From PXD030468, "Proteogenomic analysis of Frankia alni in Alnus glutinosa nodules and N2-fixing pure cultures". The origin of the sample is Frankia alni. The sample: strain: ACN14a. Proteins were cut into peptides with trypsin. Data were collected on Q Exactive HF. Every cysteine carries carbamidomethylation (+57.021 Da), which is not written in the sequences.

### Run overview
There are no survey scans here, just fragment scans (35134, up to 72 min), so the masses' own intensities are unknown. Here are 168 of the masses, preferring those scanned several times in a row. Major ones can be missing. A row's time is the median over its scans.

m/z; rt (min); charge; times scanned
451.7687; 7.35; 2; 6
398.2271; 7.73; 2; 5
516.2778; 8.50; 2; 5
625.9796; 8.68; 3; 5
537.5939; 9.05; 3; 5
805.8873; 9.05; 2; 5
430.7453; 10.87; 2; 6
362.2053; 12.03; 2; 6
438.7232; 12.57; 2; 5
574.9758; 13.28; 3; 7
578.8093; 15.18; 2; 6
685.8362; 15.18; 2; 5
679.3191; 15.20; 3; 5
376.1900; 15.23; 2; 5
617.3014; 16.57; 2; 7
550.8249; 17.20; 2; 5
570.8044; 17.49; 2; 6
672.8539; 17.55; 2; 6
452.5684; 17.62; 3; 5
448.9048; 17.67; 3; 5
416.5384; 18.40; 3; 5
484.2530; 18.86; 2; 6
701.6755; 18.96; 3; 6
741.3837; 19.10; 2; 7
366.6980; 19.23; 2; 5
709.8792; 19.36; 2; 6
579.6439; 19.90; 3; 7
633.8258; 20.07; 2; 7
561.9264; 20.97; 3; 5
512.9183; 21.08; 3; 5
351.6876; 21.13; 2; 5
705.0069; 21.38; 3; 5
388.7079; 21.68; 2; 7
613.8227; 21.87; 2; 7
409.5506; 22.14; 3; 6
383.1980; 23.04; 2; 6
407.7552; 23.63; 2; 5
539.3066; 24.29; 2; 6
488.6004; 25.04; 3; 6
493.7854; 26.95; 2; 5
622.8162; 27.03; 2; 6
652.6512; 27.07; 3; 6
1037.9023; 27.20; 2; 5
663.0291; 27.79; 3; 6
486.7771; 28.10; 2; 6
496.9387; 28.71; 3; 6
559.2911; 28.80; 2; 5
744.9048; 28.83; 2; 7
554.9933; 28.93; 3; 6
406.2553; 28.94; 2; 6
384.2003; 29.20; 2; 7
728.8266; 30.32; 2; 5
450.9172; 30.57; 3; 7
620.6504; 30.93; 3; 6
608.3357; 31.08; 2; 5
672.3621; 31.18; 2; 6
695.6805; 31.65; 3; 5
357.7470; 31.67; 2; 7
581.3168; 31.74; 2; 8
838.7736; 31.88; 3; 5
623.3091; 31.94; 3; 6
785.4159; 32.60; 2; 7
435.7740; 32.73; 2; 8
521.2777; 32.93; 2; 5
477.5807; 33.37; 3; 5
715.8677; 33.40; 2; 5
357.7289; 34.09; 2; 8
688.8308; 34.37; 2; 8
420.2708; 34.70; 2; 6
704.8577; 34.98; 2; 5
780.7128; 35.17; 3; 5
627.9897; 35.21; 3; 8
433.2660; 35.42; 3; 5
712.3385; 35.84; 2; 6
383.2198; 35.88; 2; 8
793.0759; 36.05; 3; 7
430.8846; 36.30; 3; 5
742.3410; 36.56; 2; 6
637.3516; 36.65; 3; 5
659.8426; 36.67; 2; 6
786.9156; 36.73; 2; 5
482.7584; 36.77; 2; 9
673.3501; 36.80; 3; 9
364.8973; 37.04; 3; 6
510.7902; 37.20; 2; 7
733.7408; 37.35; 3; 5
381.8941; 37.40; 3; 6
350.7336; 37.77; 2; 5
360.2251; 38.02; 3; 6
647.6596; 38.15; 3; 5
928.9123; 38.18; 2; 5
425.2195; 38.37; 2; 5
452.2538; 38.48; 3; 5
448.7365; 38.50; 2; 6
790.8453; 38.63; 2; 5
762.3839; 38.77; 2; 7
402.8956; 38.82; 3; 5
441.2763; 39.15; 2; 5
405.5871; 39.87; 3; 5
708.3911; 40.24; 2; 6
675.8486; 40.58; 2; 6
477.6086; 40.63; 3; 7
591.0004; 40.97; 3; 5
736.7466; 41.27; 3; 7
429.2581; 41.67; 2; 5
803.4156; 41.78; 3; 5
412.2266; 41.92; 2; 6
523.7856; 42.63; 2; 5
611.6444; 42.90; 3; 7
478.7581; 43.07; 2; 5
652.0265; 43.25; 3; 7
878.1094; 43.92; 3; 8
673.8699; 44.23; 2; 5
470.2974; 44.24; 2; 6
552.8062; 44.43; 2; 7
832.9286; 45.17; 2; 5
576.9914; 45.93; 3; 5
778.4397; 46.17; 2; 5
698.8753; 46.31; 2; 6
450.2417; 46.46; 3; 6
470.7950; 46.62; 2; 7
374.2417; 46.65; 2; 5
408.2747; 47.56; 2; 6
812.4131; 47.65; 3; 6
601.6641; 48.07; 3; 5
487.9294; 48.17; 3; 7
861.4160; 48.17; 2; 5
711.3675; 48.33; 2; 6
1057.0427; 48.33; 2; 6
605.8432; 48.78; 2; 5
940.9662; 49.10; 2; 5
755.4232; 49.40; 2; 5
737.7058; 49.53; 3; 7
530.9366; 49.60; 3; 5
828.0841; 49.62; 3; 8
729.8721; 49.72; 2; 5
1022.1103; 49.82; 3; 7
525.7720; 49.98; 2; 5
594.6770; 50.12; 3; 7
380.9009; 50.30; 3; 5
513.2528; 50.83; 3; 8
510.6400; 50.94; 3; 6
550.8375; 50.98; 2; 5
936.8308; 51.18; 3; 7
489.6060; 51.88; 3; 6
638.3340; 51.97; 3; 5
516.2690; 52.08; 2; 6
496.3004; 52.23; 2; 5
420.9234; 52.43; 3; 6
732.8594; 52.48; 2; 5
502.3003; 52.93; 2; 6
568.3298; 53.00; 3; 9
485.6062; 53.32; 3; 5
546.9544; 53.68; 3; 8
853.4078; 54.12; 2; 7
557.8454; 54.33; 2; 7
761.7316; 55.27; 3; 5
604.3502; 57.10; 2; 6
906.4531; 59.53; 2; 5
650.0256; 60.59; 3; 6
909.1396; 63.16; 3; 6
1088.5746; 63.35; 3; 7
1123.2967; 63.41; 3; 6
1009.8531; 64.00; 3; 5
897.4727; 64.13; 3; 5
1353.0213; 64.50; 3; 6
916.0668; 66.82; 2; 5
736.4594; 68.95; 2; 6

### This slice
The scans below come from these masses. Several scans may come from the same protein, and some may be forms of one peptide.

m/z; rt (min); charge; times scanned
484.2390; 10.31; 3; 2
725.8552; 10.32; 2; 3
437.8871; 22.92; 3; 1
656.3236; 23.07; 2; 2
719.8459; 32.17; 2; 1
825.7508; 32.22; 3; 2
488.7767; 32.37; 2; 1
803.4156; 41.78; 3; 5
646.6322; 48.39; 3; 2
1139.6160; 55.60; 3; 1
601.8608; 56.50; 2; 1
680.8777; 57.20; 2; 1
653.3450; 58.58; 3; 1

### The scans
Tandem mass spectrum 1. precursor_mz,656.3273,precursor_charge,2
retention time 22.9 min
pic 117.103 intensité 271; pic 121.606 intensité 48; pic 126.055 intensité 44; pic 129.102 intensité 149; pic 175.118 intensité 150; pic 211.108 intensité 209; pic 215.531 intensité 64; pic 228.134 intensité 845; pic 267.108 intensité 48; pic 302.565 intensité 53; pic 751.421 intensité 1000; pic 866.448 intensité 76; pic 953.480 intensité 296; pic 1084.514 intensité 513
Matches:
1. VQMSDPATGHLR | fairly high, 90%
From: 2-oxo-hepta-3-ene-1,7-dioic acid hydratase (OHED hydratase) (FRAAL3409, Q0RKA5)
Fragment ions:
y1 175.118
b2-NH3 211.108
b2 228.134
y7 751.421
y8 866.448
y9 953.480
y10 1084.514

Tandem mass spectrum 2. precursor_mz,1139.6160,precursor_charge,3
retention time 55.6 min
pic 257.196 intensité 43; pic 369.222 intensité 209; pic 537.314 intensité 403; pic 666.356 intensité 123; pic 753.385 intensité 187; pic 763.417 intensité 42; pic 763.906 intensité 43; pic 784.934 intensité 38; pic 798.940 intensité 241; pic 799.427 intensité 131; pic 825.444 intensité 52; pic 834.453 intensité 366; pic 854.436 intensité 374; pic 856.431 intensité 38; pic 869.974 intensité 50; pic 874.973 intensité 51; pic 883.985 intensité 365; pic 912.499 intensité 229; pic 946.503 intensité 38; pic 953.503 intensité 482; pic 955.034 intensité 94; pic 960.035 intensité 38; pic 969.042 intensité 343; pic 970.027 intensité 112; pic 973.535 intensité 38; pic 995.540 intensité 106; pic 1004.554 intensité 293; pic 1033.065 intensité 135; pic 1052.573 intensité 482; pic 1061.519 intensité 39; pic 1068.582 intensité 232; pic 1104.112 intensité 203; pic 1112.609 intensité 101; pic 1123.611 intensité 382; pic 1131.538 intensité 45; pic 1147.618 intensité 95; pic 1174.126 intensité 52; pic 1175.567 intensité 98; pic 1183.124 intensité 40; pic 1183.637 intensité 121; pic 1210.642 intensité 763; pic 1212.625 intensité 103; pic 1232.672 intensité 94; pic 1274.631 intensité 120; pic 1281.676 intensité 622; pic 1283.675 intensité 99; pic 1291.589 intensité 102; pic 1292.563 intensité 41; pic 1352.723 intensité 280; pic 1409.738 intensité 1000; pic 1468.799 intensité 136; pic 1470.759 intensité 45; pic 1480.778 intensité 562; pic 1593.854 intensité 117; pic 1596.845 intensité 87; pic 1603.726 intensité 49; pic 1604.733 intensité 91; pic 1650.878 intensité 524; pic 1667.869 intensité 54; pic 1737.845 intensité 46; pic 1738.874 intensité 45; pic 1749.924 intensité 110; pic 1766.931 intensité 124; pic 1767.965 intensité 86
Matches:
1. KKPLTTLSAGDAGLDGAAVGLAGAASAVVTSEPAPPR | high, 99%
From: Electron transfer flavoprotein subunit beta (fixA, Q0RDG6)
Fragment ions:
b2 257.196
y3 369.222
y5 537.314
y6 666.356
y7 753.385
b16²⁺ 763.417
b17²⁺ 798.940
b18-H2O²⁺ 825.444
b18²⁺ 834.453
y8 854.436
b19-H2O²⁺ 874.973
b19²⁺ 883.985
b20²⁺ 912.499
y21²⁺ 946.503
y9 953.503
b21-H2O²⁺ 960.035
b21²⁺ 969.042
b22-H2O²⁺ 995.540
b22²⁺ 1004.554
b23²⁺ 1033.065
y10 1052.573
b24²⁺ 1068.582
b25²⁺ 1104.112
b11 1112.609
y11 1123.611
b26²⁺ 1147.618
b27-H2O²⁺ 1174.126
b27²⁺ 1183.124
y12 1210.642
b28²⁺ 1232.672
y29²⁺ 1274.631
y13 1281.676
y14 1352.723
y15 1409.738
b15 1468.799
y16 1480.778
y17 1593.854
b17 1596.845
y18 1650.878
b18 1667.869
y19 1749.924
b19 1766.931

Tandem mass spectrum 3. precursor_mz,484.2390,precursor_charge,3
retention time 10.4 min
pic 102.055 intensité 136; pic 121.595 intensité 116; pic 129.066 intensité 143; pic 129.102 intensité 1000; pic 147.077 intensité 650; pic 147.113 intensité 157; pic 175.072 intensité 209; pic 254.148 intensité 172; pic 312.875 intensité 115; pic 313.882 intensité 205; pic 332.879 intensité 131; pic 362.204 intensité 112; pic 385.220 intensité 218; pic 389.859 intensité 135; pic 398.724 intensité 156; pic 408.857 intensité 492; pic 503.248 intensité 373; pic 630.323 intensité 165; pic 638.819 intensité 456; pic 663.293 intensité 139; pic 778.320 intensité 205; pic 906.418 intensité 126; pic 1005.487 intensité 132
Matches:
1. SSGTIVKDEGDGGTK | high, 99%
From: Electron transfer flavoprotein subunit beta (fixA, Q0RDG6)
Fragment ions:
E immonium 102.055
y1-H2O 129.102
a2 147.077
y1 147.113
b2 175.072
y4 362.204
y10²⁺ 503.248
y13²⁺ 638.819
y7 663.293
y8 778.320
y9 906.418
y10 1005.487

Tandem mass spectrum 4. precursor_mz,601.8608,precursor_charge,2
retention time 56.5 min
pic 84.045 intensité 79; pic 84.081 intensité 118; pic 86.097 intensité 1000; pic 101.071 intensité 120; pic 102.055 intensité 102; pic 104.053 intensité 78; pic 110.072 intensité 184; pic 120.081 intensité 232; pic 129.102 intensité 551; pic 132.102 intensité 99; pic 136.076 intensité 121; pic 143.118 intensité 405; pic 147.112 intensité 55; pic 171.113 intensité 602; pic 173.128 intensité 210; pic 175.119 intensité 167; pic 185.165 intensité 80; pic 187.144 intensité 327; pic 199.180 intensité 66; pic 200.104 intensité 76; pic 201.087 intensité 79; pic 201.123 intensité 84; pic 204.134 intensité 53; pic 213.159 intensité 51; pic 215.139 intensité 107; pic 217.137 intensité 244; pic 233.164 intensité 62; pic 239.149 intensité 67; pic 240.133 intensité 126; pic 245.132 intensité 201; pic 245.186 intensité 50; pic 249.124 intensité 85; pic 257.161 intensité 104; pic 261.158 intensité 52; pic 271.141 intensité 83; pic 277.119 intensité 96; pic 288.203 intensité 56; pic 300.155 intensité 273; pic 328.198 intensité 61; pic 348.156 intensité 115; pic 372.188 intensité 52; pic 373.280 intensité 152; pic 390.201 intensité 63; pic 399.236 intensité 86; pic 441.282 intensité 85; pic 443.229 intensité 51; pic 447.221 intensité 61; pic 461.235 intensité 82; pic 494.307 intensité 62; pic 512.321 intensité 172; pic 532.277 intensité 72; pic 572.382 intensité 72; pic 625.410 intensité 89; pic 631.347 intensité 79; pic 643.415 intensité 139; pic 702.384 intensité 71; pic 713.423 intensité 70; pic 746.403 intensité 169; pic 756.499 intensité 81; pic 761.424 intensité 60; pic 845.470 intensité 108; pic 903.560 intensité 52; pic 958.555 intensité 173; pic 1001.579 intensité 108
Matches:
1. VAEFLAAQKLI | high, 99%
From: Electron transfer flavoprotein subunit beta (fixA, Q0RDG6)
Fragment ions:
E-H2O immonium 84.045
K-NH3 immonium 84.081
L/I immonium 86.097
Q immonium 101.071
E immonium 102.055
F immonium 120.081
y1 132.102
a2 143.118
b2 171.113
y2 245.186
internal-AAQ 271.141
b3 300.155
internal-AQK 328.198
internal-AEF 348.156
y3 373.280
internal-EFL 390.201
internal-AAQK 399.236
internal-AQKL 441.282
b4 447.221
y5 572.382
b6 631.347
y6 643.415
b7 702.384
y7 756.499
y8 903.560

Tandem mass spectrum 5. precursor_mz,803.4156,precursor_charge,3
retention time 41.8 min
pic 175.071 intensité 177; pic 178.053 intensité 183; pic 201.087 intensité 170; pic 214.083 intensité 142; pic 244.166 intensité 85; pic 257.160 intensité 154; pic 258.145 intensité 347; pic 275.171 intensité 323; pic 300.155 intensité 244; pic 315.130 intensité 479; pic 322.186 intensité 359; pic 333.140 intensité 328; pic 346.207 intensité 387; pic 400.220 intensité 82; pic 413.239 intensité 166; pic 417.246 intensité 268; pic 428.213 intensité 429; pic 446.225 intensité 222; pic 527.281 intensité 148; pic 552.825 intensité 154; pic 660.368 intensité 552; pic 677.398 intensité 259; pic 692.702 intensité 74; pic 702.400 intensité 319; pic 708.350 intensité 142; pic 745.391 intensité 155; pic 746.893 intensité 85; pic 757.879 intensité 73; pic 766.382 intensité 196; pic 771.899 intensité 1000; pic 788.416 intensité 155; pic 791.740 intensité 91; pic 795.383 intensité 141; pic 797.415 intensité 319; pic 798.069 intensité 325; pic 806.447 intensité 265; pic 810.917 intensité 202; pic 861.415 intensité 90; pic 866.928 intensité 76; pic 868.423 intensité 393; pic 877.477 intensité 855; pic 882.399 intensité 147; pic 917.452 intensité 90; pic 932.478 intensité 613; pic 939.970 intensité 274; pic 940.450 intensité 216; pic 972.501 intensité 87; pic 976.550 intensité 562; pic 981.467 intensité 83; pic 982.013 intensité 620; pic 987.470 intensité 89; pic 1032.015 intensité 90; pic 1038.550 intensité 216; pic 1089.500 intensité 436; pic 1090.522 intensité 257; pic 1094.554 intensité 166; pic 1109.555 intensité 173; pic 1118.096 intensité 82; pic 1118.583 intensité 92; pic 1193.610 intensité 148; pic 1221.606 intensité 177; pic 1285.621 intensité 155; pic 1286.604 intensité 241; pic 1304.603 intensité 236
Matches:
1. SSGTIVKDEGDGGTKVAEFLAAQK | high, 99%
From: Electron transfer flavoprotein subunit beta (fixA, Q0RDG6)
Fragment ions:
b2 175.071
internal-AE 201.087
b3-H2O 214.083
y5-NH3²⁺ 257.160
y2-NH3 258.145
y2 275.171
internal-VAE 300.155
b4-H2O 315.130
b4 333.140
y3 346.207
y4-NH3 400.220
y4 417.246
b5-H2O 428.213
b5 446.225
b6-H2O 527.281
y10²⁺ 552.825
y13²⁺ 660.368
y6 677.398
y22³⁺ 745.391
b16-NH3²⁺ 757.879
b16²⁺ 766.382
b8 788.416
prec-H2O³⁺ 797.415
y7 806.447
y16²⁺ 810.917
y17²⁺ 868.423
y8 877.477
b9 917.452
y18²⁺ 932.478
b19²⁺ 939.970
y9 976.550
y19²⁺ 982.013
b21²⁺ 1032.015
y20²⁺ 1038.550
b11 1089.500
b14-H2O 1286.604
b14 1304.603

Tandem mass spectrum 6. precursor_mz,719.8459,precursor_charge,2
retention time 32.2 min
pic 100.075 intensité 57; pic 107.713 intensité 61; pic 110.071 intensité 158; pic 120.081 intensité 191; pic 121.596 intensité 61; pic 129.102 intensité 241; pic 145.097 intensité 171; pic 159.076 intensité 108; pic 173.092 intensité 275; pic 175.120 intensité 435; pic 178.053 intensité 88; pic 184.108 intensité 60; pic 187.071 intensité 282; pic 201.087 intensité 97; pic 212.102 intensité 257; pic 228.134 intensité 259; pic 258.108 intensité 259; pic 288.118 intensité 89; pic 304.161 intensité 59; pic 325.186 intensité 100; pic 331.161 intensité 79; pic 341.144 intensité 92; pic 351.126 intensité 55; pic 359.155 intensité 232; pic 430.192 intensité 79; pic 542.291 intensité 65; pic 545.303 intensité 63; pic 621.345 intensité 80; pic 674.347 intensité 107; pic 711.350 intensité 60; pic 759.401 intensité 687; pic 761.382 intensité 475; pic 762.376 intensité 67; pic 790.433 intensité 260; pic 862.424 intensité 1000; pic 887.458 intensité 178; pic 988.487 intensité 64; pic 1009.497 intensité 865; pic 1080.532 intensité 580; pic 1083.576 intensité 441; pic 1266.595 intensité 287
Matches:
1. ATGEAFTSEQLER | high, 99%
From: DUF5130 domain-containing protein (FRAAL1854, Q0RPM6)
Fragment ions:
F immonium 120.081
a2 145.097
internal-TG 159.076
b2 173.092
y1 175.120
internal-GE 187.071
internal-EA 201.087
b3-H2O 212.102
internal-EQ 258.108
internal-TGE 288.118
y2 304.161
a4 331.161
b4-H2O 341.144
b4 359.155
b5 430.192
y4 545.303
y5 674.347
y6 761.382
y7 862.424
y8 1009.497
y9 1080.532
y11 1266.595

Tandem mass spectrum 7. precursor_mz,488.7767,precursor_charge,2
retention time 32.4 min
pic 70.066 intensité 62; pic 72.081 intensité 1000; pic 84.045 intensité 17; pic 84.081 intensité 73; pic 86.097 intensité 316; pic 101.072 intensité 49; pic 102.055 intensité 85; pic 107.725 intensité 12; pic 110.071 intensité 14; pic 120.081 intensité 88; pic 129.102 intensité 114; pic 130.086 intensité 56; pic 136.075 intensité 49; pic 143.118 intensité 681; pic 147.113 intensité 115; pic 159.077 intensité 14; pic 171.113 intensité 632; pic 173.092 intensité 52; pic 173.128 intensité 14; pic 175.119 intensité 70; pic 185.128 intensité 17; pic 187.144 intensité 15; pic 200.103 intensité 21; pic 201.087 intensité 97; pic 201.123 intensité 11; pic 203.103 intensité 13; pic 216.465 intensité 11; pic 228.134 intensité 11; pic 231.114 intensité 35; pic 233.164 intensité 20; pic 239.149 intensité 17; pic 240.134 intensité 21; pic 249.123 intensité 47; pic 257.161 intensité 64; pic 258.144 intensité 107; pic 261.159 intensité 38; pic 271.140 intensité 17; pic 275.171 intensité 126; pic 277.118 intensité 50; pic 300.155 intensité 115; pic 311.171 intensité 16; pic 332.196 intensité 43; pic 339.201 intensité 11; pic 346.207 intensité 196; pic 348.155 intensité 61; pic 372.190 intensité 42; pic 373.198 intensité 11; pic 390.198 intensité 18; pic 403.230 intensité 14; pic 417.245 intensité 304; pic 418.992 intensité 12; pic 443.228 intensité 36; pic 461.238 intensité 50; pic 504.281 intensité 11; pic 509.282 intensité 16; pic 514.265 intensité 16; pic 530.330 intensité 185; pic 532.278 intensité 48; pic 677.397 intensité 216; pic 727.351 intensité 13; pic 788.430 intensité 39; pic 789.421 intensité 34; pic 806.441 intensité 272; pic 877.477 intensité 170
Against scan 4, the neutral mass is about 226.17 Da lighter. Shared peaks include that scan's b2 and b3. Moved by the same mass: scan 4's y3 to 147.113 (y1 here), y5 to 346.207 (y3 here), y6 to 417.245 (y4 here), y7 to 530.330 (y5 here), y8 to 677.397 (y6 here).
Matches:
1. VAEFLAAQK | high, 99%
From: Electron transfer flavoprotein subunit beta (fixA, Q0RDG6)
Fragment ions:
V immonium 72.081
E-H2O immonium 84.045
K-NH3 immonium 84.081
L/I immonium 86.097
Q immonium 101.072
E immonium 102.055
F immonium 120.081
y1-H2O 129.102
y1-NH3 130.086
a2 143.118
y1 147.113
b2 171.113
internal-AE-CO 173.092
internal-LA 185.128
internal-AQ 200.103
internal-AE 201.087
internal-FL-CO 233.164
internal-EF-CO 249.123
y2-H2O 257.161
y2-NH3 258.144
internal-FL 261.159
internal-AAQ 271.140
y2 275.171
internal-EF 277.118
b3 300.155
internal-FLA 332.196
y6²⁺ 339.201
y3 346.207
internal-AEF 348.155
internal-FLAA 403.230
y4 417.245
internal-AEFL 461.238
y5 530.330
y6 677.397
y7-H2O 788.430
y7-NH3 789.421
y7 806.441
y8 877.477

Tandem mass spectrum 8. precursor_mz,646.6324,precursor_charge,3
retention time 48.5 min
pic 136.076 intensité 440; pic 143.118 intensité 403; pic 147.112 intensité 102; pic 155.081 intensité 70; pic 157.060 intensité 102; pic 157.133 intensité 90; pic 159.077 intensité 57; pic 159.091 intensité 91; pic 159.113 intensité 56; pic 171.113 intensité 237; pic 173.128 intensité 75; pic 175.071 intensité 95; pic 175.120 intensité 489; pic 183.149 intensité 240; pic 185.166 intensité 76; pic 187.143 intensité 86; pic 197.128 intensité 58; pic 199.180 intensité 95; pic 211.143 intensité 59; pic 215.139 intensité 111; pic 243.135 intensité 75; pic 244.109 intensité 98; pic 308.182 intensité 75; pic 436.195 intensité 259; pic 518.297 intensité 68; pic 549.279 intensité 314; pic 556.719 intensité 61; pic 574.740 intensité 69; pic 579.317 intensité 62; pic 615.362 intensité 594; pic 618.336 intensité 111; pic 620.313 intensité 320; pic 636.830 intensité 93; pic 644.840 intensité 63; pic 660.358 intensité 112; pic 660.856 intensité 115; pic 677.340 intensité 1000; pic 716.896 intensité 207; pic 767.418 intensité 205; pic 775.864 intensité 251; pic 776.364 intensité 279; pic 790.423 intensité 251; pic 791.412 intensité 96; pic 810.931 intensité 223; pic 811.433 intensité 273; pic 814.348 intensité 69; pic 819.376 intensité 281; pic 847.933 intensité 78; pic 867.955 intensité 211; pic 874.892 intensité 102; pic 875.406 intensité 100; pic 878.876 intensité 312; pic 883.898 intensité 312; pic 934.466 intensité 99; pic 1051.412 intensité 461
Matches:
1. SGDTFHADYGPLGAITCR | fairly high, 90%
From: 2-oxo-hepta-3-ene-1,7-dioic acid hydratase (OHED hydratase) (FRAAL3409, Q0RKA5)
Fragment ions:
Y immonium 136.076
y1 175.120
y3 436.195
y4 549.279
b11²⁺ 574.740
y5 620.313
y6 677.340
y7 790.423
b10 1051.412

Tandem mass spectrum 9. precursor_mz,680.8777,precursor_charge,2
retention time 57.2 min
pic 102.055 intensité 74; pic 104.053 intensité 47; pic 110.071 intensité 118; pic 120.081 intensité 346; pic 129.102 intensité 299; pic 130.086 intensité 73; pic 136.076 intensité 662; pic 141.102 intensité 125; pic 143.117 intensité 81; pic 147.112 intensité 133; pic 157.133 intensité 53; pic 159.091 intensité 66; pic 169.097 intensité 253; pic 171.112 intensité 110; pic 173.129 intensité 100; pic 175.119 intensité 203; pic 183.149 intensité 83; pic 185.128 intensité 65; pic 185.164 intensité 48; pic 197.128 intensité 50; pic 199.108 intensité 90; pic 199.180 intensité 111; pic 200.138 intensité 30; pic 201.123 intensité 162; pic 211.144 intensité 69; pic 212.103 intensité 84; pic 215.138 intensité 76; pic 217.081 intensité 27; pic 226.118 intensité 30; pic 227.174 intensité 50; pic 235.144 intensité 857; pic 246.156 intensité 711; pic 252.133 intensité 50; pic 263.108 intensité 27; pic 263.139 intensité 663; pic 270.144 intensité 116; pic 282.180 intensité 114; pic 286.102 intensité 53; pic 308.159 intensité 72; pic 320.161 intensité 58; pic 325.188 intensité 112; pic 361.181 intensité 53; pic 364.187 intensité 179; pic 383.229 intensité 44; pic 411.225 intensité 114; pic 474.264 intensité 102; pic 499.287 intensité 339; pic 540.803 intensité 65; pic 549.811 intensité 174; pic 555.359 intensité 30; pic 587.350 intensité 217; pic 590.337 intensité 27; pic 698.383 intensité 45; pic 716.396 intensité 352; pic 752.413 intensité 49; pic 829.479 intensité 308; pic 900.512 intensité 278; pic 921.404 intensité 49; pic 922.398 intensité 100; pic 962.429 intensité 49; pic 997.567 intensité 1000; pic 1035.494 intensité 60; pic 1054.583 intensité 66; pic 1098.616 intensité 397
Matches:
1. YVTPALEILDAR | high, 99%
From: 2-oxo-hepta-3-ene-1,7-dioic acid hydratase (OHED hydratase) (FRAAL3409, Q0RKA5)
Fragment ions:
E immonium 102.055
Y immonium 136.076
internal-PA-CO 141.102
internal-AL-CO 157.133
internal-PA 169.097
internal-TP-CO 171.112
internal-VT-CO 173.129
y1 175.119
internal-AL 185.128
internal-TP 199.108
internal-IL-CO 199.180
internal-VT 201.123
internal-IL 227.174
a2 235.144
y2 246.156
internal-TPA-H2O 252.133
b2 263.139
internal-TPA 270.144
internal-PAL 282.180
y3 361.181
b3 364.187
internal-TPAL 383.229
internal-PALE 411.225
y4 474.264
y9²⁺ 499.287
y10-H2O²⁺ 540.803
y10²⁺ 549.811
y5 587.350
y11-H2O²⁺ 590.337
y6-H2O 698.383
y6 716.396
y7 829.479
y8 900.512
y9 997.567
y10 1098.616

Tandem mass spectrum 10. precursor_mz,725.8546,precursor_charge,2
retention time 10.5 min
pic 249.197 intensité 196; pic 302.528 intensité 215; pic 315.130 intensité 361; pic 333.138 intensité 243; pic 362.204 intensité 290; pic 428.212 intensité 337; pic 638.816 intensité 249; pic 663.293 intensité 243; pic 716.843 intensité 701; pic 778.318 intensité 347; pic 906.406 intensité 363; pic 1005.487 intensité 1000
The same neutral mass as scan 3, at another charge and at about the same time. Recurring here: that scan's y4, y7, y8, y9, y10 and y13²⁺.
Matches:
1. SSGTIVKDEGDGGTK | high, 99%
From: Electron transfer flavoprotein subunit beta (fixA, Q0RDG6)
Fragment ions:
b4-H2O 315.130
b4 333.138
y4 362.204
b5-H2O 428.212
y13²⁺ 638.816
y7 663.293
prec-H2O²⁺ 716.843
y8 778.318
y9 906.406
y10 1005.487

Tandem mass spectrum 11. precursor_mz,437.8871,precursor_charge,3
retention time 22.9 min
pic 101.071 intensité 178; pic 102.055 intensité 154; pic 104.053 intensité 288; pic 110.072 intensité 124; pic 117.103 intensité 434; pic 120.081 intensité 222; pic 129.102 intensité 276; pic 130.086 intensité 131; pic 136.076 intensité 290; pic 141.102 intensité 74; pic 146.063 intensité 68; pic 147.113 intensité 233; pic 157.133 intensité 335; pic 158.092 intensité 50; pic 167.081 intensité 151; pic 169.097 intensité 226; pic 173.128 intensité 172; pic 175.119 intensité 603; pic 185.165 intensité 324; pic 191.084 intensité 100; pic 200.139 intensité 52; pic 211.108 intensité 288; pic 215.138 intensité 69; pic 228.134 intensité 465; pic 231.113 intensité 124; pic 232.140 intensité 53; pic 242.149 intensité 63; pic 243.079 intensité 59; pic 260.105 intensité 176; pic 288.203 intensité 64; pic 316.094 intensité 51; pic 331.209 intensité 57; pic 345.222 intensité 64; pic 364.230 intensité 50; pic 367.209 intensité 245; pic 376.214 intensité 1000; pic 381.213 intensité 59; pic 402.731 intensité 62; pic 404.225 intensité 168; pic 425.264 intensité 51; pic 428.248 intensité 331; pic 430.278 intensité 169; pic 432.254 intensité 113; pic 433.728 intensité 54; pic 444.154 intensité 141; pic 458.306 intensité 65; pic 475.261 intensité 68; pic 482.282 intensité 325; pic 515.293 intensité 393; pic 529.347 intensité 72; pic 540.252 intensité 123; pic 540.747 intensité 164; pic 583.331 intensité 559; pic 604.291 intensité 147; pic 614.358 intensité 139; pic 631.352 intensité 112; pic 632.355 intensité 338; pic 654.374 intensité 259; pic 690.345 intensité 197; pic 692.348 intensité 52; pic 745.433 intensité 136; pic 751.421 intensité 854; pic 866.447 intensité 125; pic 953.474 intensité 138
The same neutral mass as scan 1, in a different charge state and at about the same time. The peaks in common include that scan's b2, y1, y7, y8 and y9.
Matches:
1. VQMSDPATGHLR | high, 99%
From: 2-oxo-hepta-3-ene-1,7-dioic acid hydratase (OHED hydratase) (FRAAL3409, Q0RKA5)
Fragment ions:
Q immonium 101.071
M immonium 104.053
H immonium 110.072
internal-PA-CO 141.102
y1-NH3 158.092
internal-PA 169.097
y1 175.119
a2 200.139
b2-NH3 211.108
b2 228.134
internal-QM 260.105
y2 288.203
y7-H2O²⁺ 367.209
y7²⁺ 376.214
y3 425.264
y8²⁺ 433.728
y4 482.282
y5 583.331
y6 654.374
y7 751.421
y8 866.447
y9 953.474

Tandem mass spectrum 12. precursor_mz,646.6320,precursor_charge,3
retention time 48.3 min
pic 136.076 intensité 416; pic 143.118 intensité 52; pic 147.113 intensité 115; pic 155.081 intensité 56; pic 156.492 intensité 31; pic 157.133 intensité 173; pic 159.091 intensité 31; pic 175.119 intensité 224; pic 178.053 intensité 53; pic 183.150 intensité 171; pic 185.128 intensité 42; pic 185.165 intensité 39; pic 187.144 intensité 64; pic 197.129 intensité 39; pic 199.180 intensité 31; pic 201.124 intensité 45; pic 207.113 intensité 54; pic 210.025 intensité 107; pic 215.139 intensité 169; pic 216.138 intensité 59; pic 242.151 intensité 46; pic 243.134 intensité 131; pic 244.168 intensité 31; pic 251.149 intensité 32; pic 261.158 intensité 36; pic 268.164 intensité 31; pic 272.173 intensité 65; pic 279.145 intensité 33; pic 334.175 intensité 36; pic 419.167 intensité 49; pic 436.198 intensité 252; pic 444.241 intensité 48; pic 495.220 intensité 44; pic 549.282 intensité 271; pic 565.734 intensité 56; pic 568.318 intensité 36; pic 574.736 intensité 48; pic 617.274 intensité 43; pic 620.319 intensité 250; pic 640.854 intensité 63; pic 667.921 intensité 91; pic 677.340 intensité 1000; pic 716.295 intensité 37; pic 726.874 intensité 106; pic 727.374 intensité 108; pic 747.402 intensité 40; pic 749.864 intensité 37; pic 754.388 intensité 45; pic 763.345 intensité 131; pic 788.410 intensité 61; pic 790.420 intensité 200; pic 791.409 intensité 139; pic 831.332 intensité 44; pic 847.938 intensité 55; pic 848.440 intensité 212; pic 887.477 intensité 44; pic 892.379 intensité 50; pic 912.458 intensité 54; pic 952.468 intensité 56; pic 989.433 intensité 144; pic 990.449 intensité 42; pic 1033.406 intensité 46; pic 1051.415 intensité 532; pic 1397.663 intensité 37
Same precursor as scan 8 and at about the same time. The peaks in common include scan 8's b10, b11²⁺, y1, y3, y4, y5, y6 and y7.
Matches:
1. SGDTFHADYGPLGAITCR | high, 99%
From: 2-oxo-hepta-3-ene-1,7-dioic acid hydratase (OHED hydratase) (FRAAL3409, Q0RKA5)
Fragment ions:
Y immonium 136.076
internal-GP 155.081
internal-AI-CO 157.133
y1 175.119
internal-AI 185.128
internal-IT-CO 187.144
internal-IT-H2O 197.129
internal-IT 215.139
internal-LGA 242.151
internal-GPL 268.164
y3-NH3 419.167
y3 436.198
y8²⁺ 444.241
y4 549.282
b11-H2O²⁺ 565.734
b11²⁺ 574.736
y5 620.319
y6 677.340
b7 716.295
y7 790.420
b8 831.332
y8 887.477
b10-H2O 1033.406
b10 1051.415

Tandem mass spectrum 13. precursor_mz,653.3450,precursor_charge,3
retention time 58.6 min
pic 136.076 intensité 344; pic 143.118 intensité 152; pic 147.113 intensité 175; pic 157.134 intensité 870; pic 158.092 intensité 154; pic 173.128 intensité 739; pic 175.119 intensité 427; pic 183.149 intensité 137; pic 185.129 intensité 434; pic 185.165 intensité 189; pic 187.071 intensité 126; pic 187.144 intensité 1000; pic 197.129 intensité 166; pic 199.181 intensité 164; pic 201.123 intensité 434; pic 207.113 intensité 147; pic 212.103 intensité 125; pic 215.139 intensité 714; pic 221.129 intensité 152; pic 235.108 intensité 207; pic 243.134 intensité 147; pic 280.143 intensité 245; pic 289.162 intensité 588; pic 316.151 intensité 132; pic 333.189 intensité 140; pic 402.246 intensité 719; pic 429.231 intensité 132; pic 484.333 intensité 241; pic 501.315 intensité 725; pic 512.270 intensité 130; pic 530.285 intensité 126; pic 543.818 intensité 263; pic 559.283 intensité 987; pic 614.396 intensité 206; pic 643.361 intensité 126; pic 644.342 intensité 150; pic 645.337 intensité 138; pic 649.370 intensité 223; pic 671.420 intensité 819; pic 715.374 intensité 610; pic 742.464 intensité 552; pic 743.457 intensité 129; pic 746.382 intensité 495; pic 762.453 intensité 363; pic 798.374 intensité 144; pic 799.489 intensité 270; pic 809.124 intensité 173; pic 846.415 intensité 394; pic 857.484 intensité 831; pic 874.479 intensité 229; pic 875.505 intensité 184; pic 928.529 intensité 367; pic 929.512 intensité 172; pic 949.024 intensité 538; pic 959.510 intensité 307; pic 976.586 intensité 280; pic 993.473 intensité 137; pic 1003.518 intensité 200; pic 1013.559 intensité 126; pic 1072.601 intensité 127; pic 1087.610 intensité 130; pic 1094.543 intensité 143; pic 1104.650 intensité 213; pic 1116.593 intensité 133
Matches:
1. TIVDTISDNAADAGLVLGGR | high, 99%
From: 2-oxo-hepta-3-ene-1,7-dioic acid hydratase (OHED hydratase) (FRAAL3409, Q0RKA5)
Fragment ions:
y1-NH3 158.092
y1 175.119
a2 187.144
b2-H2O 197.129
b2 215.139
y3 289.162
internal-VDT 316.151
y4 402.246
b4 429.231
y5 501.315
b5-H2O 512.270
b5 530.285
y6 614.396
b6 643.361
y7 671.420
y8 742.464
y9 857.484
y10 928.529

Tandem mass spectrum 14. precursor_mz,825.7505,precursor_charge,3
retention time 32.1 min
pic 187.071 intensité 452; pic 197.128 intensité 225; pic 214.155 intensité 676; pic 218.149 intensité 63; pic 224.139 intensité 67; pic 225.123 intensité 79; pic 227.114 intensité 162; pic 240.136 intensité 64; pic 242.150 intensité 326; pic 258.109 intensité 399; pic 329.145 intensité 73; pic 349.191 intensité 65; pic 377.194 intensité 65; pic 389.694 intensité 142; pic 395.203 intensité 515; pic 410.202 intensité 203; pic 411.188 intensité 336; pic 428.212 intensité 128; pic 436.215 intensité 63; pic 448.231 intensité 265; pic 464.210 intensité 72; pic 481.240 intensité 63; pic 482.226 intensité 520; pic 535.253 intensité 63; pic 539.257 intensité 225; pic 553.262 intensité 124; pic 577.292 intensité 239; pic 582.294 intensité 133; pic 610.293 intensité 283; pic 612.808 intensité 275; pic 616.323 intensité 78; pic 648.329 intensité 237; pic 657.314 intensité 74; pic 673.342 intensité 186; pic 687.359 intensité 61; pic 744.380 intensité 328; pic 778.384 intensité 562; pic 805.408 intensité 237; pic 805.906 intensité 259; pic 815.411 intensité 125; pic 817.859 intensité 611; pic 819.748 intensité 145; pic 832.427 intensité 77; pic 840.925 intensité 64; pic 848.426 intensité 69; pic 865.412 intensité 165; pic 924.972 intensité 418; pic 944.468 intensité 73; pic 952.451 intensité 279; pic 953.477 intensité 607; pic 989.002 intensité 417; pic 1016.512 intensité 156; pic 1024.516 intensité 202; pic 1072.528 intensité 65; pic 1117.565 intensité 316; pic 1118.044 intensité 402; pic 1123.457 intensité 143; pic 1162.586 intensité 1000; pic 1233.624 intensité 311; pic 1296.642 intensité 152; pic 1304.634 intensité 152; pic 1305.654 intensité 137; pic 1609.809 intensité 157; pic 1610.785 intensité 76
Matches:
1. QLGEAAGPAAPAHAAPISSPAAGSPAAH | high, 99%
From: DUF5130 domain-containing protein (FRAAL1854, Q0RPM6)
Fragment ions:
internal-GE 187.071
a2 214.155
b2-H2O 224.139
b2-NH3 225.123
y2 227.114
internal-PAA 240.136
b2 242.150
internal-GEA 258.109
internal-GEAA 329.145
y4-H2O 377.194
y9²⁺ 389.694
y4 395.203
b4-H2O 410.202
b4-NH3 411.188
b4 428.212
internal-PAHAA 448.231
b5-H2O 481.240
b5-NH3 482.226
y6 539.257
b6-NH3 553.262
b13-H2O²⁺ 577.292
y7 610.293
b14-H2O²⁺ 612.808
b15-H2O²⁺ 648.329
y9 778.384
y18²⁺ 805.408
y18²⁺ 13C 805.906
prec-H2O³⁺ 819.748
y19²⁺ 840.925
b10-H2O 848.426
y10 865.412
y21²⁺ 924.972
y22-H2O²⁺ 944.468
y11 952.451
y22²⁺ 953.477
y23²⁺ 989.002
b12-H2O 1016.512
y24²⁺ 1024.516
y13 1162.586
y14 1233.624
b15-NH3 1296.642
y18 1609.809

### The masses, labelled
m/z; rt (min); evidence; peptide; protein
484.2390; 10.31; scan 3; SSGTIVKDEGDGGTK; fixA
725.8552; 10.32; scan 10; SSGTIVKDEGDGGTK; fixA
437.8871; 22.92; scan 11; VQMSDPATGHLR; 2-oxo-hepta-3-ene-1,7-dioic acid hydratase (OHED hydratase) (Q0RKA5)
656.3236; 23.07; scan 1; VQMSDPATGHLR; 2-oxo-hepta-3-ene-1,7-dioic acid hydratase (OHED hydratase) (Q0RKA5)
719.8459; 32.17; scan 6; ATGEAFTSEQLER; DUF5130 domain-containing protein (Q0RPM6)
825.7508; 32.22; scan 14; QLGEAAGPAAPAHAAPISSPAAGSPAAH; DUF5130 domain-containing protein (Q0RPM6)
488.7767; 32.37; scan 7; VAEFLAAQK; fixA
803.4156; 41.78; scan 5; SSGTIVKDEGDGGTKVAEFLAAQK; fixA
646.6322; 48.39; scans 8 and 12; SGDTFHADYGPLGAITCR; 2-oxo-hepta-3-ene-1,7-dioic acid hydratase (OHED hydratase) (Q0RKA5)
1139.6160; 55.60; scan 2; KKPLTTLSAGDAGLDGAAVGLAGAASAVVTSEPAPPR; fixA
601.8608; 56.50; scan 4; VAEFLAAQKLI; fixA
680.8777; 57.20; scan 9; YVTPALEILDAR; 2-oxo-hepta-3-ene-1,7-dioic acid hydratase (OHED hydratase) (Q0RKA5)
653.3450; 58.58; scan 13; TIVDTISDNAADAGLVLGGR; 2-oxo-hepta-3-ene-1,7-dioic acid hydratase (OHED hydratase) (Q0RKA5)

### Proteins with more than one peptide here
- Scans 1, 8, 9, 11, 12 and 13: 4 peptides of 2-oxo-hepta-3-ene-1,7-dioic acid hydratase (OHED hydratase) (FRAAL3409, Q0RKA5). These scans cover residues 134-177 and 249-266 of its 268 residues.
- Scans 2, 3, 4, 5, 7 and 10: 5 peptides of Electron transfer flavoprotein subunit beta (fixA, Q0RDG6). These scans cover residues 199-261 of its 261 residues.
- Scans 6 and 14: 2 peptides of DUF5130 domain-containing protein (FRAAL1854, Q0RPM6). These scans cover residues 2-14 and 116-143 of its 143 residues.